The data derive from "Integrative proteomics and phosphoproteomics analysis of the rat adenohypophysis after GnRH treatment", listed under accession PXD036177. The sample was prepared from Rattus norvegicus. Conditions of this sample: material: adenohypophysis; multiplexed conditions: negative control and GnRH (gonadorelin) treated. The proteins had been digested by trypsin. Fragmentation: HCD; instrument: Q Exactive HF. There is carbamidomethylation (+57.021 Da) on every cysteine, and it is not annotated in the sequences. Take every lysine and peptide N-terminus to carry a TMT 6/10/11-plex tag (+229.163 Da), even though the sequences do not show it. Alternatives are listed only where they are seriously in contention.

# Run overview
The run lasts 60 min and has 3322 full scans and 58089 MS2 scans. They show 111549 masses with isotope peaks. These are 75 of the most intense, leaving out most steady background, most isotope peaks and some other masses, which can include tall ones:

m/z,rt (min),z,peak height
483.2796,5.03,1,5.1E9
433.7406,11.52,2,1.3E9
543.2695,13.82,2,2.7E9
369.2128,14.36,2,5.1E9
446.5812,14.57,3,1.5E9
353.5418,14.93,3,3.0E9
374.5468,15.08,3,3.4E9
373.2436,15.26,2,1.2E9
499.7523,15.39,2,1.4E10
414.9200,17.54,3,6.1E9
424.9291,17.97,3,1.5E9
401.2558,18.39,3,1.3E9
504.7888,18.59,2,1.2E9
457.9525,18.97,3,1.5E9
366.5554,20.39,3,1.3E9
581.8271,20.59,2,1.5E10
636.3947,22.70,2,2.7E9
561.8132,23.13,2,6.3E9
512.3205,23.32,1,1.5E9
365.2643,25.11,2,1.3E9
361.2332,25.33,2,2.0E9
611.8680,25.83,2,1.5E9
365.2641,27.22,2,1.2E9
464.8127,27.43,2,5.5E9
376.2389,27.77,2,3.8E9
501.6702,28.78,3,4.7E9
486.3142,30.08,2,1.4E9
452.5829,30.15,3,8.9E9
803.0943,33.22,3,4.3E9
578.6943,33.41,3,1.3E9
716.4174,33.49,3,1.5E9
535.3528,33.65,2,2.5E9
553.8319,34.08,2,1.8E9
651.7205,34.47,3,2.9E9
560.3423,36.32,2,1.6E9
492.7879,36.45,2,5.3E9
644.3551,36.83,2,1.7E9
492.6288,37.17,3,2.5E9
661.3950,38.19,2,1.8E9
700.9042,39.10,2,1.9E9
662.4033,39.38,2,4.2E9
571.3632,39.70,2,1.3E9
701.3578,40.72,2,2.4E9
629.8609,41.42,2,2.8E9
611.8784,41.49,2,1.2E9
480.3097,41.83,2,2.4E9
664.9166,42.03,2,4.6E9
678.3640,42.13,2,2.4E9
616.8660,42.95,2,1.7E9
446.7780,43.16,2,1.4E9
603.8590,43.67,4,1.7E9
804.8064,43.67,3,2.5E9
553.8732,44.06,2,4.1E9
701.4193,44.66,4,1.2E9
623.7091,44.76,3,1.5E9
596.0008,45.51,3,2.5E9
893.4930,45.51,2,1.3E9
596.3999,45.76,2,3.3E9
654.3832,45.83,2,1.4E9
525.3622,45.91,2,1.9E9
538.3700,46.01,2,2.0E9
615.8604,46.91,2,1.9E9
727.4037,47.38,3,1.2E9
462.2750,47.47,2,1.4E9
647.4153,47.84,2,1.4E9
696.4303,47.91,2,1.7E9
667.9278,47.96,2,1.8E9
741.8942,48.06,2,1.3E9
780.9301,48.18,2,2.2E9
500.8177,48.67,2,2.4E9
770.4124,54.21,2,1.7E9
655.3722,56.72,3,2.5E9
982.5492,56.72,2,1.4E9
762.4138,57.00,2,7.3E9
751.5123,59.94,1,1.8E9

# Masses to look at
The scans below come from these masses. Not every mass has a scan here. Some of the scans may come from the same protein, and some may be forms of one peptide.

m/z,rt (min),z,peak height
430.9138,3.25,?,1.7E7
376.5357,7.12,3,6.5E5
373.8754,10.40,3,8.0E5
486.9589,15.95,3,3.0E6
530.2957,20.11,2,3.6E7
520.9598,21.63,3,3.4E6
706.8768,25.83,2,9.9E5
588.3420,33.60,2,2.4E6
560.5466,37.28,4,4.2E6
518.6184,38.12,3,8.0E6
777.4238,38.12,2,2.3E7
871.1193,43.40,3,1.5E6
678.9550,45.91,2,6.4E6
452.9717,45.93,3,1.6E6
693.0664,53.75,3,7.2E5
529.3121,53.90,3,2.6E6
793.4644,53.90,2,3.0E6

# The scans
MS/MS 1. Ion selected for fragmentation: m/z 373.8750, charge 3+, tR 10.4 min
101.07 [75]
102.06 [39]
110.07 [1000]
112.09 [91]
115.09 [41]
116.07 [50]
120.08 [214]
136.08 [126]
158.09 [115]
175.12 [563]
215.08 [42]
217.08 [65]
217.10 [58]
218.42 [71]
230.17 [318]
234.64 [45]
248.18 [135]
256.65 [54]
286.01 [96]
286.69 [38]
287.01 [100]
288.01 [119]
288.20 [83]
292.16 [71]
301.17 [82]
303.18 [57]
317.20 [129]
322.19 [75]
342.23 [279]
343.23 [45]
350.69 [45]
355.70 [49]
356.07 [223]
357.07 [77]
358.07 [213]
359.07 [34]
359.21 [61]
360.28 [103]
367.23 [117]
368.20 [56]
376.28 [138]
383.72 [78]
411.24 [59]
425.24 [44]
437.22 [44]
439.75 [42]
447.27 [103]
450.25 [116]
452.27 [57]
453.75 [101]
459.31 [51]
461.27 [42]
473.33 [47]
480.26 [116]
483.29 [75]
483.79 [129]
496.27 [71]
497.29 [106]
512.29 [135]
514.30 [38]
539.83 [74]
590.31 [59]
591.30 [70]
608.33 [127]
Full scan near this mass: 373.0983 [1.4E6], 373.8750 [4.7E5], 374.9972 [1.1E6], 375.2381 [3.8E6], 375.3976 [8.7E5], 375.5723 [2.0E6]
Interpreted peaks: Imm-Q 101.07 | Imm-H 110.07 | Imm-R-NH3 112.09 | Imm-Y 136.08 | y1-NH3 158.09 | y1 175.12 | whole tag 230.17 | y4(2+) 256.65 | y2 288.20 | b1 317.20 | p-NH3(3+) 368.20 | a2 452.27 | b2 480.26 | y4 512.29 | b3-H2O 590.31 | b3-NH3 591.30 | b3 608.33
Sequences that fit: {"SYQHSLR": 0.90}
Source protein: Laminin subunit gamma 2 (Lamc2, F1LRH4)

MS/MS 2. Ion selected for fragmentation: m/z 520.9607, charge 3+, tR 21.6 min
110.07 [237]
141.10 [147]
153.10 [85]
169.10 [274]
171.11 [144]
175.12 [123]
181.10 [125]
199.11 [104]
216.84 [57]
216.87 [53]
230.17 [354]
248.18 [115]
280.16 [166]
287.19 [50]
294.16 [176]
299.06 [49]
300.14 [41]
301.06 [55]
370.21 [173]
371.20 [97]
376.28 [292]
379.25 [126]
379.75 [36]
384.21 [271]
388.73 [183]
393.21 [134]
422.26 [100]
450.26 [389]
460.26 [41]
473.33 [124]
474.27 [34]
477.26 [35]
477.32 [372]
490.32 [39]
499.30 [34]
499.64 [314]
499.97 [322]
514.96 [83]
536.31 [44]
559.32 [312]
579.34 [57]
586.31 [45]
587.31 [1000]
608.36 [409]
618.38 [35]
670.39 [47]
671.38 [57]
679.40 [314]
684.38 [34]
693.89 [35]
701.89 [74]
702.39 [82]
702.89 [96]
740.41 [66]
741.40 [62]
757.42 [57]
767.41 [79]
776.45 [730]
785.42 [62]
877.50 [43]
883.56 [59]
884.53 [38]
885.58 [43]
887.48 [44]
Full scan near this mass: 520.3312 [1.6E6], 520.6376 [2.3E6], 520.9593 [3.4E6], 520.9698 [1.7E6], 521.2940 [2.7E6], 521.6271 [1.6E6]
Interpreted peaks: Imm-H 110.07 | int PA-CO 141.10 | int PA 169.10 | int PT-CO 171.11 | int PT-H2O 181.10 | int PT 199.11 | whole tag 230.17 | b1 287.19 | b3(2+) 294.16 | int PAM 300.14 | y1 376.28 | b5-H2O(2+) 384.21 | y5(2+) 388.73 | b5(2+) 393.21 | a2 422.26 | b2 450.26 | b7(2+) 477.26 | y2 477.32 | p-H2O(3+) 514.96 | a3 559.32 | b3 587.31 | y3 608.36 | y4 679.40 | a5 757.42 | b5-H2O 767.41 | y5 776.45 | b5 785.42 | y6 877.50
Sequences that fit: {"GYHPTPAMTK": 0.99}
Source protein: Epidermal growth factor receptor kinase substrate 8-like protein 2 (Eps8l2_predicted, A6HXU8)

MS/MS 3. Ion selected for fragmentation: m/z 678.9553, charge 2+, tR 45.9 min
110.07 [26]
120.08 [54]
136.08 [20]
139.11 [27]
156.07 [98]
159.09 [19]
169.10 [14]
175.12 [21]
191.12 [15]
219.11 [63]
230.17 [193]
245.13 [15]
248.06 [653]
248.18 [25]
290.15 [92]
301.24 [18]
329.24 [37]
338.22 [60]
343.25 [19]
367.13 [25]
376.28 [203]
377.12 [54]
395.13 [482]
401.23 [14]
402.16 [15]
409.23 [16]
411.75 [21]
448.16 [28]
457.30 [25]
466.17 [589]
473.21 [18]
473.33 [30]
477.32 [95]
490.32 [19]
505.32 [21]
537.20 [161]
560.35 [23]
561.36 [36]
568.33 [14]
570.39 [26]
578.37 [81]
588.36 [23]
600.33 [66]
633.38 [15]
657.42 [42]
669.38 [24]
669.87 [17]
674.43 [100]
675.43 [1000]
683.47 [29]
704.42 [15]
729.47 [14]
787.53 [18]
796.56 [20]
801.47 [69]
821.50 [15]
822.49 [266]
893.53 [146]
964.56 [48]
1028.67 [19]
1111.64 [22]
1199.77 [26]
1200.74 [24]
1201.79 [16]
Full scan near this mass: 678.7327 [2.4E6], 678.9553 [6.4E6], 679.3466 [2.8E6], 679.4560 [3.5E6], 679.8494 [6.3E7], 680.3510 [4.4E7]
Interpreted peaks: whole tag 230.17 | a1 301.24 | b1 329.24 | y1 376.28 | b2 457.30 | y2 490.32 | y3 561.36 | b3 570.39 | y4-NH3 657.42 | y4 674.43 | b4 683.47 | y5 787.53 | b5 796.56 | y7 1028.67
Sequences that fit: {"VQLILANK": 0.90}
Source protein: Tapasin-related protein (Tapbpl, A6ILT2)

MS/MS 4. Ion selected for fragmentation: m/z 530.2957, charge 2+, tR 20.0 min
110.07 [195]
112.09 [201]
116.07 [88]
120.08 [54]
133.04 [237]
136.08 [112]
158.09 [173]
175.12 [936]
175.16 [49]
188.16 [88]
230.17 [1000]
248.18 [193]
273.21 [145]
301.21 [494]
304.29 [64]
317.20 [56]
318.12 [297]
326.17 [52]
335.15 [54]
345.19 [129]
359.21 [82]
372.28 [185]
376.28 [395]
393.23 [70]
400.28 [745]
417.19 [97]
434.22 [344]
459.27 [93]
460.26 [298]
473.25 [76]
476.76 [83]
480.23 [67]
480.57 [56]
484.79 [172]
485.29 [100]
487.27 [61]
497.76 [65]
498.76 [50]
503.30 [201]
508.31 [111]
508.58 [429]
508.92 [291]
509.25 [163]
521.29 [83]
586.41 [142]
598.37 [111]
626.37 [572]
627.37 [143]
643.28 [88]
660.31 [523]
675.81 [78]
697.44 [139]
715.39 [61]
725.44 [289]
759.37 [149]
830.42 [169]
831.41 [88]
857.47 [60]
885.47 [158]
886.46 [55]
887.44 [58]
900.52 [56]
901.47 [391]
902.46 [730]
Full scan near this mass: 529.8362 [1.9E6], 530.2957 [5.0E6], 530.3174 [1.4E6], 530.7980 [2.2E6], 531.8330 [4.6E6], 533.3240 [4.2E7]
Interpreted peaks: Imm-R-NH3 112.09 | Imm-C(cam) 133.04 | y1-NH3 158.09 | y1 175.12 | whole tag 230.17 | a1 273.21 | b1 301.21 | y2-NH3 318.12 | y2 335.15 | a2 372.28 | b2 400.28 | y3-NH3 417.19 | y3 434.22 | p-H2O(2+) 521.29 | b4 626.37 | y5 660.31 | b5 725.44 | a6 857.47 | b6 885.47
Sequences that fit: {"AVPEVCR": 0.99}
Source protein: Ro60, Y RNA binding protein (Ro60, A0ABK0LK12)

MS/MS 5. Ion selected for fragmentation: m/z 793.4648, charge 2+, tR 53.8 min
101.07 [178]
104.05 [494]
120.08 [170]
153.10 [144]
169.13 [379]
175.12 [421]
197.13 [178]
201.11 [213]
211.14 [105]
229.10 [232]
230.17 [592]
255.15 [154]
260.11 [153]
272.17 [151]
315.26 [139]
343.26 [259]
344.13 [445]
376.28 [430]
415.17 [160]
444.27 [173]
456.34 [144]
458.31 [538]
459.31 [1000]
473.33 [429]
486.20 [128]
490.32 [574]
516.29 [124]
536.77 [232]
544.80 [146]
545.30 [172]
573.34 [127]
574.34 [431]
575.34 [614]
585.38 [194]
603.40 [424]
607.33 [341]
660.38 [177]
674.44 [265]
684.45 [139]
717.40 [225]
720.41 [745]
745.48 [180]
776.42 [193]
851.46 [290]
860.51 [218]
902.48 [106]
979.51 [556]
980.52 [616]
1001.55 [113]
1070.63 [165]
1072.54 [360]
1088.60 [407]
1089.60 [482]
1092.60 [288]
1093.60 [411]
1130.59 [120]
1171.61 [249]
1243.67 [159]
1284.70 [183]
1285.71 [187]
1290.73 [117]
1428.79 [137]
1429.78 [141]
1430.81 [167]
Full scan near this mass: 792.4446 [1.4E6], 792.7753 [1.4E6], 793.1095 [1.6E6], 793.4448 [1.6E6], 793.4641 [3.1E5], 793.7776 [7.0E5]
Interpreted peaks: Imm-M 104.05 | y1 175.12 | whole tag 230.17 | y2-NH3 255.15 | y2 272.17 | a1 315.26 | b1 343.26 | b2 456.34 | y4 516.29 | b3 585.38 | b4 684.45 | y8 902.48 | y9 1001.55 | b8 1070.63 | y10 1130.59 | y11 1243.67
Sequences that fit: {"LLEVLSGEMLPR": 0.99}
Source protein: Spectrin beta chain (Sptb, A0A8I6AWM3)

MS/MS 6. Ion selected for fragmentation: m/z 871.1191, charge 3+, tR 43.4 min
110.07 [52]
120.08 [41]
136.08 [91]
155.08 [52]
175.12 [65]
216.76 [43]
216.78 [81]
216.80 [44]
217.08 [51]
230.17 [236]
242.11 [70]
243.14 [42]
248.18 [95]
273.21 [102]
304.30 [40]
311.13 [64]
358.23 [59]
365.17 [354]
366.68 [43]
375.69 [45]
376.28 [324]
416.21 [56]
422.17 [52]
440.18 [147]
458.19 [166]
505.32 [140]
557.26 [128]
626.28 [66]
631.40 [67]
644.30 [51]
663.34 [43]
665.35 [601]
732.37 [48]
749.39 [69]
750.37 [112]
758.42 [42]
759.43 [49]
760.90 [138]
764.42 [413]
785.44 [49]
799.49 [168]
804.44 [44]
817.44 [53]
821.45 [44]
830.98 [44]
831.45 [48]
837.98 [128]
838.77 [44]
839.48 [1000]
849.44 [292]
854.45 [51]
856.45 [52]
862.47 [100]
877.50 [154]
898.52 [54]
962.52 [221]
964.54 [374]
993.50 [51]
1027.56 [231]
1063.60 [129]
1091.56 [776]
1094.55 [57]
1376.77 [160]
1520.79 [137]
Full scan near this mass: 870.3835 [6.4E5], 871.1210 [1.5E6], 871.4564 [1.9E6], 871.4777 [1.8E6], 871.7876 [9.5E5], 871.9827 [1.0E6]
Interpreted peaks: int PG 155.08 | int SE 217.08 | whole tag 230.17 | int PGS 242.11 | int LE 243.14 | y1 376.28 | int PGSSE 458.19 | y2 505.32 | int PGSSEV 557.26 | b4 663.34 | y3 665.35 | b5 750.37 | y12(2+) 760.90 | y4 764.42 | b6-CH4SO 785.44 | b6 849.44 | y5 877.50 | b7-CH4SO 898.52 | b7 962.52 | y6 964.54 | b8-CH4SO 1027.56 | y7 1063.60 | b8 1091.56 | y12 1520.79
Sequences that fit: {"M[Oxidation]TANSVLEPGSSEVSLVCEK": 0.99}
Source protein: Ro60, Y RNA binding protein (Ro60, A0ABK0LK12)

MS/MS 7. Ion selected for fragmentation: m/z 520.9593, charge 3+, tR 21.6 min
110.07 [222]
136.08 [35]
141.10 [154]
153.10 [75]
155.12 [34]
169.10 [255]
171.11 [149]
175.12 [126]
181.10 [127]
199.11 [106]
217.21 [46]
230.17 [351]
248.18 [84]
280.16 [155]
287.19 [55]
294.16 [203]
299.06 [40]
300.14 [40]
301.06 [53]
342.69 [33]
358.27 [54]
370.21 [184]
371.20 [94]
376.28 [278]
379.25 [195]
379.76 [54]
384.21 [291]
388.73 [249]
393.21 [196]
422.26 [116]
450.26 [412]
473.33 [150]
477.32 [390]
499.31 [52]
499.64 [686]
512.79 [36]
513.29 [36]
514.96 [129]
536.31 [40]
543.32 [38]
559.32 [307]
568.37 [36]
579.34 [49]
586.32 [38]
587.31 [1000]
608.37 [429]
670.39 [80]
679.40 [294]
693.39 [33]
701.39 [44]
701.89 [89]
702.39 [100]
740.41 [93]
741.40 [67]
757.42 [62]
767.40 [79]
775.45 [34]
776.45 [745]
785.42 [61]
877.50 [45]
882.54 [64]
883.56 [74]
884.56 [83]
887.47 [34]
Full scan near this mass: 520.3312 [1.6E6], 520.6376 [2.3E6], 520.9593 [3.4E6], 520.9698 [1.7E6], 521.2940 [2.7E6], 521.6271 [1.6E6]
The same precursor as scan 2 and at about the same time. The peaks in common include scan 2's b5(2+), y1, y2, y3, y4, y5, y5(2+) and y6.
Interpreted peaks: Imm-H 110.07 | Imm-Y 136.08 | int PA-CO 141.10 | int PA 169.10 | int PT-CO 171.11 | int PT-H2O 181.10 | int PT 199.11 | whole tag 230.17 | b1 287.19 | b3(2+) 294.16 | int PAM 300.14 | b4(2+) 342.69 | y1-H2O 358.27 | y1 376.28 | b5-H2O(2+) 384.21 | y5(2+) 388.73 | b5(2+) 393.21 | a2 422.26 | b2 450.26 | y2 477.32 | p-H2O(3+) 514.96 | a3 559.32 | b3 587.31 | y3 608.37 | y4 679.40 | a5 757.42 | b5-H2O 767.40 | y5 776.45 | b5 785.42 | y6 877.50
Sequences that fit: {"GYHPTPAMTK": 0.99}
Source protein: Epidermal growth factor receptor kinase substrate 8-like protein 2 (Eps8l2_predicted, A6HXU8)

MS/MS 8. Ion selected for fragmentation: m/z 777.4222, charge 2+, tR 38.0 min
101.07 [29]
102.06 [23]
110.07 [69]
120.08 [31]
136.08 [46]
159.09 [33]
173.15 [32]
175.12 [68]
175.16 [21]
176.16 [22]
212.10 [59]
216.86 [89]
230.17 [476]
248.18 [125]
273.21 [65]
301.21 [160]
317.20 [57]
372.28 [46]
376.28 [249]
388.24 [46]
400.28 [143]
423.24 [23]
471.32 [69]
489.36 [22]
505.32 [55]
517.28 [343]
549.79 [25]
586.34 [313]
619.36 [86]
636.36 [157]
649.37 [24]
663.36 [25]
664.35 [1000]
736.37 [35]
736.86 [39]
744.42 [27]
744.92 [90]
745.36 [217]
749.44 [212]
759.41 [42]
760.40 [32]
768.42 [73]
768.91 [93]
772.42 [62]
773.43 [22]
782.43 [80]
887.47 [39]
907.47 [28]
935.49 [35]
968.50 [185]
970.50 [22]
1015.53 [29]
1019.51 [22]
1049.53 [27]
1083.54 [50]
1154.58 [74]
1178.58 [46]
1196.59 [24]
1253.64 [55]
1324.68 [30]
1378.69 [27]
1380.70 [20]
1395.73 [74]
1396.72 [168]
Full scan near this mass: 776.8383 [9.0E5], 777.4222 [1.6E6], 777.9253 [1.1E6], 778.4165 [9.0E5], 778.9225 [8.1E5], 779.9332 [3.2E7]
Interpreted peaks: Imm-E 102.06 | Imm-Y 136.08 | Imm-W 159.09 | whole tag 230.17 | a1 273.21 | b1 301.21 | a2 372.28 | y1 376.28 | b2 400.28 | b3 471.32 | y2 505.32 | b4 586.34 | y3 619.36 | p-H2O(2+) 768.42 | p-NH3(2+) 768.91 | b5 772.42 | y4 782.43 | b6 935.49 | y5 968.50 | b7 1049.53 | y6 1083.54 | y7 1154.58 | b8 1178.58 | y8 1253.64
Sequences that fit: {"AVADWYNEK": 0.99}
Source protein: Ro60, Y RNA binding protein (Ro60, A0ABK0LK12)

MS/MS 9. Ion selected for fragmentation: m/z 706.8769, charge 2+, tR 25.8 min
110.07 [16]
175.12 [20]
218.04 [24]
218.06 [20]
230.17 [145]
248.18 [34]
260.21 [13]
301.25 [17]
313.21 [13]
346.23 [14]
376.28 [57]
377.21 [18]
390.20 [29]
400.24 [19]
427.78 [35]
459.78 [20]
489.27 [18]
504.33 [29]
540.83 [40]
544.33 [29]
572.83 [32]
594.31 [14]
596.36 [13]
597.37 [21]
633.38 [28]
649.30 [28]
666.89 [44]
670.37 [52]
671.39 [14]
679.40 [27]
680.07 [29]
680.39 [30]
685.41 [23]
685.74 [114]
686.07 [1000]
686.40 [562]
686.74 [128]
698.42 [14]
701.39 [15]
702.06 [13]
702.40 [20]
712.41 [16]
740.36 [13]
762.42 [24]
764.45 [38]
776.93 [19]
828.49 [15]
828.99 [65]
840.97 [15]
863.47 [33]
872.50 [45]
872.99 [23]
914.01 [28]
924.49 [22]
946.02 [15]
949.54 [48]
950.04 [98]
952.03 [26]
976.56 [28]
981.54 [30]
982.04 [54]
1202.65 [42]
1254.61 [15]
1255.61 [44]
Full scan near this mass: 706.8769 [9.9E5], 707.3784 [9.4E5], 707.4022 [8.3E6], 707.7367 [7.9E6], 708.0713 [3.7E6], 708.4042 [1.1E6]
Interpreted peaks: whole tag 230.17 | y1 376.28 | b1 390.20 | b2 489.27 | y3 596.36 | b3 649.30 | y5 764.45 | y6 924.49
Sequences that fit: {"CVCPAGYK": 0.90}
Source protein: Laminin subunit gamma 2 (Lamc2, F1LRH4)
Further peaks fit a co-eluting peptide: M[Oxidation]SPKPELTEEQK [z=3] - y2 504.33 | y3 633.38 | y4 762.42 | y5 863.47 | y6 976.56 | y8 1202.65

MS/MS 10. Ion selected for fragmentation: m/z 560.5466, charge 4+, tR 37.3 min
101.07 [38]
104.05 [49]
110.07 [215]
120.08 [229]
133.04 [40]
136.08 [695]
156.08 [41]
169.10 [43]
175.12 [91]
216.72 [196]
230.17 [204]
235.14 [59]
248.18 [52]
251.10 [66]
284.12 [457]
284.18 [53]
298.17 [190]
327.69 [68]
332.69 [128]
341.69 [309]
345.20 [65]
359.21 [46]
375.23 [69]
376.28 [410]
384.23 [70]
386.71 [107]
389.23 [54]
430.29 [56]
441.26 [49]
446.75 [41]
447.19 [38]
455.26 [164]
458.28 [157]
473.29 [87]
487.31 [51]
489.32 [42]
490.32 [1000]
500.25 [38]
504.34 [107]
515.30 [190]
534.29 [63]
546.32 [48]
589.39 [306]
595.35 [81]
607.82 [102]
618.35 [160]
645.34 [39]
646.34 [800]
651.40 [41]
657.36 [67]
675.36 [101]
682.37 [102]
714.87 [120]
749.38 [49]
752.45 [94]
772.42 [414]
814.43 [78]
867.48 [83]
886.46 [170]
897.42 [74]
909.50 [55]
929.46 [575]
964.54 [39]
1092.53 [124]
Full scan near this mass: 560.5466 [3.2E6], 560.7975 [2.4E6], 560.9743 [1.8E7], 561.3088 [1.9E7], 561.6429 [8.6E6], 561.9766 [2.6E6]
Interpreted peaks: Imm-Q 101.07 | Imm-F 120.08 | Imm-C(cam) 133.04 | whole tag 230.17 | y1 376.28 | b6(2+) 441.26 | y2-NH3 487.31 | y2 504.34 | b8(2+) 534.29 | b9(2+) 607.82 | b4 651.40 | b10(2+) 657.36 | b11(2+) 714.87 | b5 752.45
Sequences that fit: {"ARPPTEGEFVDCFQK": 0.90}
Source protein: Epidermal growth factor receptor kinase substrate 8-like protein 2 (Eps8l2_predicted, A6HXU8)
Further peaks fit a co-eluting peptide: DIHSINPGQLMAR [z=3] - y1 175.12 | b2 458.28 | y6 675.36 | b4 682.37 | y7 772.42 | y8 886.46 | b6 909.50

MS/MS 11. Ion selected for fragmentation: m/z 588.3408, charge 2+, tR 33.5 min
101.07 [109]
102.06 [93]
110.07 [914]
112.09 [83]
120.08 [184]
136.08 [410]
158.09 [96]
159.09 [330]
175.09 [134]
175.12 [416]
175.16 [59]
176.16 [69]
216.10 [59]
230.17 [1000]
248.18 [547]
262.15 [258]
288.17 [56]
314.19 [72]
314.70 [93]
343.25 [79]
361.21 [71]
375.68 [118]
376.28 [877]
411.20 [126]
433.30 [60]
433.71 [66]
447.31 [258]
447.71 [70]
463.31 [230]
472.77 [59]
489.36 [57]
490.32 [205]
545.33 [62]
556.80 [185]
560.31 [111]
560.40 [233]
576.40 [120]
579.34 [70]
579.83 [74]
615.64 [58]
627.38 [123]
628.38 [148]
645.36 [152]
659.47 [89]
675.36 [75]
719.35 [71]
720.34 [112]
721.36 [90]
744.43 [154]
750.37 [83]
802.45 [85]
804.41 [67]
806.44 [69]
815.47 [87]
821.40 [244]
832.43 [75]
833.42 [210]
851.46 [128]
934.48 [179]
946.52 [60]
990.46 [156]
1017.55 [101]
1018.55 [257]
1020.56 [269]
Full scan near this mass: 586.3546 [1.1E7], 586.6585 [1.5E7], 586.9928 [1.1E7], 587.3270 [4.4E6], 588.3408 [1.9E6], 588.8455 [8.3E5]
Interpreted peaks: Imm-R-NH3 112.09 | y1-NH3 158.09 | y1 175.12 | whole tag 230.17 | y2 262.15 | b1 361.21 | p-H2O(2+) 579.34 | p-NH3(2+) 579.83 | b4 645.36 | b5 744.43 | y8 815.47
Sequences that fit: {"MANVVLGSR": 0.90}
Source protein: SPG11 vesicle trafficking associated, spatacsin (Spg11, A0A0G2JZP7)

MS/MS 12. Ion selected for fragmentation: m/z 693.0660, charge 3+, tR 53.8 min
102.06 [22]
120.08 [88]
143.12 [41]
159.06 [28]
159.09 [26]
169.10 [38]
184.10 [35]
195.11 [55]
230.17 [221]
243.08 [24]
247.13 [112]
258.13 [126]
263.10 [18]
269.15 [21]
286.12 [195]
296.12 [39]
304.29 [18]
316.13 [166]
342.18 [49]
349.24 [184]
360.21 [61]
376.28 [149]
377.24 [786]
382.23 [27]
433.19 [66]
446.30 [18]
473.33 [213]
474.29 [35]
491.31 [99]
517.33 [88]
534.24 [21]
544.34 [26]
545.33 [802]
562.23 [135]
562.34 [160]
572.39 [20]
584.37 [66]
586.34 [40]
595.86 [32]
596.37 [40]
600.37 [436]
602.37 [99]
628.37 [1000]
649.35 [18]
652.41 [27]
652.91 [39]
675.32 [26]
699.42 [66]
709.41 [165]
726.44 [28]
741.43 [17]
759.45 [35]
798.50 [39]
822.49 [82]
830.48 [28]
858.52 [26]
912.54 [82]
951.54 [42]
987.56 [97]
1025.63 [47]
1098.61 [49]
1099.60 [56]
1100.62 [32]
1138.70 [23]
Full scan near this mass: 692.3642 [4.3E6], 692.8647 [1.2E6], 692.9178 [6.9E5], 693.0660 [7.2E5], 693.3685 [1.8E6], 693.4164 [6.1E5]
Interpreted peaks: Imm-E 102.06 | Imm-F 120.08 | whole tag 230.17 | y1 376.28 | y2 473.33 | y3 602.37 | b5-H2O 741.43 | b5 759.45 | y5 830.48 | b6 858.52 | b7 987.56
Sequences that fit: {"LLDSTVEIFDIEPK": 0.90}
Source protein: FERM, ARHGEF and pleckstrin domain-containing protein 2 (Farp2, D3ZFK8)

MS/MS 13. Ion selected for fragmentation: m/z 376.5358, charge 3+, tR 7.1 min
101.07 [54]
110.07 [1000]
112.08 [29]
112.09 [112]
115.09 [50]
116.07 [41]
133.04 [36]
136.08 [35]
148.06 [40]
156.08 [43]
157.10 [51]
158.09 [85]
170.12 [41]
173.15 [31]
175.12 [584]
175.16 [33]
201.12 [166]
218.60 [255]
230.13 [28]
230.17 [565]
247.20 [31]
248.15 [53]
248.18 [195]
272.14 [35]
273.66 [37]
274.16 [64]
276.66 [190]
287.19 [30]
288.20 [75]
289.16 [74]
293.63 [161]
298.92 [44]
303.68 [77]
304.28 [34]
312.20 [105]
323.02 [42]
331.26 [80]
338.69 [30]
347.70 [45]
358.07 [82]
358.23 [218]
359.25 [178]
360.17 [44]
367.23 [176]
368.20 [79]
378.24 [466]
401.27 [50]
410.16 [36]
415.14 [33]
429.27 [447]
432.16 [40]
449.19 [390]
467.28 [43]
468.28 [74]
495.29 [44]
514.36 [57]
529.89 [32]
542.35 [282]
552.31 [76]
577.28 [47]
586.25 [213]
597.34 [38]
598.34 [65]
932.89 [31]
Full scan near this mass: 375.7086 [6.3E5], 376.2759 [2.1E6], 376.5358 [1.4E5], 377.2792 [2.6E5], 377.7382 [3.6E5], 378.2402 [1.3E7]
Interpreted peaks: Imm-Q 101.07 | Imm-H 110.07 | Imm-R-NH3 112.09 | Imm-C(cam) 133.04 | y1-NH3 158.09 | y1 175.12 | whole tag 230.17 | y2-NH3 272.14 | y2 289.16 | y4(2+) 293.63 | b1 358.23 | a2 401.27 | b2 429.27 | y3-NH3 432.16 | y3 449.19 | a3 514.36 | b3 542.35 | y4 586.25
Sequences that fit: {"QALHCNR": 0.90}
Source protein: SPG11 vesicle trafficking associated, spatacsin (Spg11, A0A0G2JZP7)

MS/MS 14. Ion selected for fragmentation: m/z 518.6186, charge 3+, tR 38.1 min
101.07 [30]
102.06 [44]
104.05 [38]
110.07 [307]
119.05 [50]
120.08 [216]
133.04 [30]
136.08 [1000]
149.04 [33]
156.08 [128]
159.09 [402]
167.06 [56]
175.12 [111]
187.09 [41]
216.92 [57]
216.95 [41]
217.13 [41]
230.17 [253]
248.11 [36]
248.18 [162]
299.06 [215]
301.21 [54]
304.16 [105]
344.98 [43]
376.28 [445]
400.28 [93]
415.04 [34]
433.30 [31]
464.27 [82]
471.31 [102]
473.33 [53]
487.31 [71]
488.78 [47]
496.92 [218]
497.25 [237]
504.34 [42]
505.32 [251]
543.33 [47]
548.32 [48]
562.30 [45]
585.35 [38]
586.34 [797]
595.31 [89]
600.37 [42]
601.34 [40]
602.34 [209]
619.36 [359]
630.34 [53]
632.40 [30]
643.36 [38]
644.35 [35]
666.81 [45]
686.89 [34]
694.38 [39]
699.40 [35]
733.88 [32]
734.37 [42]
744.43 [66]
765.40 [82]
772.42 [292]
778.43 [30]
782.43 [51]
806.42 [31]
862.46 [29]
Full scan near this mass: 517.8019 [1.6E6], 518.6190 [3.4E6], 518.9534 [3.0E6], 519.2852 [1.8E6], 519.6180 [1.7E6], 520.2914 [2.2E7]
Same neutral mass as scan 8, in a different charge state and at about the same time. The peaks in common include that scan's b2, b3, b4, b5, y1, y2, y3 and y4.
Interpreted peaks: Imm-E 102.06 | Imm-Y 136.08 | Imm-W 159.09 | whole tag 230.17 | b1 301.21 | y1 376.28 | b2 400.28 | b3 471.31 | y2-H2O 487.31 | y2 505.32 | b4 586.34 | y3-NH3 602.34 | y3 619.36 | a5 744.43 | y4-NH3 765.40 | b5 772.42 | y4 782.43
Sequences that fit: {"AVADWYNEK": 0.99}
Source protein: Ro60, Y RNA binding protein (Ro60, A0ABK0LK12)

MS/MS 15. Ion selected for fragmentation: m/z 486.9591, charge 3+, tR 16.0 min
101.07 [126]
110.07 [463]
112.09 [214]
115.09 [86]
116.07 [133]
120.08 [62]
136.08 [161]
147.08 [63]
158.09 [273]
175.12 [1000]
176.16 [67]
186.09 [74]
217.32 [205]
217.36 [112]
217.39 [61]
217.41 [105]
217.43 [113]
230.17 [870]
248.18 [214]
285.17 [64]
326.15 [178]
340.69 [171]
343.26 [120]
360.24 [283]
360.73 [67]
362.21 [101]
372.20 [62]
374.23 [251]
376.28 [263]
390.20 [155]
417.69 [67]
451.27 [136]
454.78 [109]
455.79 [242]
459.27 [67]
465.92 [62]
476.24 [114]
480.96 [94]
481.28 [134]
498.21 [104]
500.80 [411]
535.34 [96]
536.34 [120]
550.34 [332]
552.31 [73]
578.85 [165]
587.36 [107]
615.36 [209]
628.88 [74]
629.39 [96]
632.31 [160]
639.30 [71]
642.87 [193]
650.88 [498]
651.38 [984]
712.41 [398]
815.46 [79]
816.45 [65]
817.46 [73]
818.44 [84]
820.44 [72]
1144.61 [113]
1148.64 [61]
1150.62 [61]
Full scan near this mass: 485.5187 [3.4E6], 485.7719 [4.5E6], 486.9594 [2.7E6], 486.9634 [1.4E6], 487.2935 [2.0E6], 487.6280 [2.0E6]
Interpreted peaks: Imm-Q 101.07 | Imm-R-NH3 112.09 | y1-NH3 158.09 | y1 175.12 | whole tag 230.17 | a1 362.21 | b2(2+) 374.23 | b1 390.20 | b4(2+) 451.27 | y4 459.27 | p-H2O(3+) 480.96 | p-NH3(3+) 481.28 | b5(2+) 500.80 | y8(2+) 535.34 | b6(2+) 550.34 | b7(2+) 578.85 | y6 615.36 | b8(2+) 642.87 | y7 712.41
Sequences that fit: {"CKPGVVGQR": 0.99}
Source protein: Laminin subunit gamma 2 (Lamc2, F1LRH4)

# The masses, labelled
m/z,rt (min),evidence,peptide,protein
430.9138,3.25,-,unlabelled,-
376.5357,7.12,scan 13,QALHCNR,Spg11
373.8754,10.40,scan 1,SYQHSLR,Lamc2
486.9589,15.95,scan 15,CKPGVVGQR,Lamc2
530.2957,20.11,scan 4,AVPEVCR,Ro60
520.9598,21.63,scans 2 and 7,GYHPTPAMTK,Epidermal growth factor receptor kinase substrate 8-like protein 2 (A6HXU8)
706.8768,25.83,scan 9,CVCPAGYK,Lamc2
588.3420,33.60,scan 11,MANVVLGSR,Spg11
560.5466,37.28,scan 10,ARPPTEGEFVDCFQK,Epidermal growth factor receptor kinase substrate 8-like protein 2 (A6HXU8)
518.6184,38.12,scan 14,AVADWYNEK,Ro60
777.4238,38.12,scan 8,AVADWYNEK,Ro60
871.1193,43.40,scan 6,M[Oxidation]TANSVLEPGSSEVSLVCEK,Ro60
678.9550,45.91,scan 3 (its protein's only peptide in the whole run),VQLILANK,Tapbpl (rests on one peptide)
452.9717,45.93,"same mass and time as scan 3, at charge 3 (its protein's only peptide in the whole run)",VQLILANK,Tapbpl (rests on one peptide)
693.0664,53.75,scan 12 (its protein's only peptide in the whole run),LLDSTVEIFDIEPK,Farp2 (rests on one peptide)
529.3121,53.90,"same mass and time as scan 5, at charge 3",LLEVLSGEMLPR,Sptb
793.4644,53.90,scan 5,LLEVLSGEMLPR,Sptb

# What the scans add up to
- Scans 1, 9 and 15: 3 peptides of Laminin subunit gamma 2 (Lamc2, F1LRH4). These scans cover residues 161-169, 439-446 and 901-907 of its 1249 residues.
- Scans 2, 7 and 10: 2 peptides of Epidermal growth factor receptor kinase substrate 8-like protein 2 (Eps8l2_predicted, A6HXU8). These scans cover residues 309-323 and 503-512 of its 743 residues.
- Scans 4, 6, 8 and 14: 3 peptides of Ro60, Y RNA binding protein (Ro60, A0ABK0LK12). These scans cover residues 135-141, 172-180 and 309-328 of its 559 residues.
- Scans 11 and 13: 2 peptides of SPG11 vesicle trafficking associated, spatacsin (Spg11, A0A0G2JZP7). These scans cover residues 1302-1310 and 2309-2315 of its 2465 residues.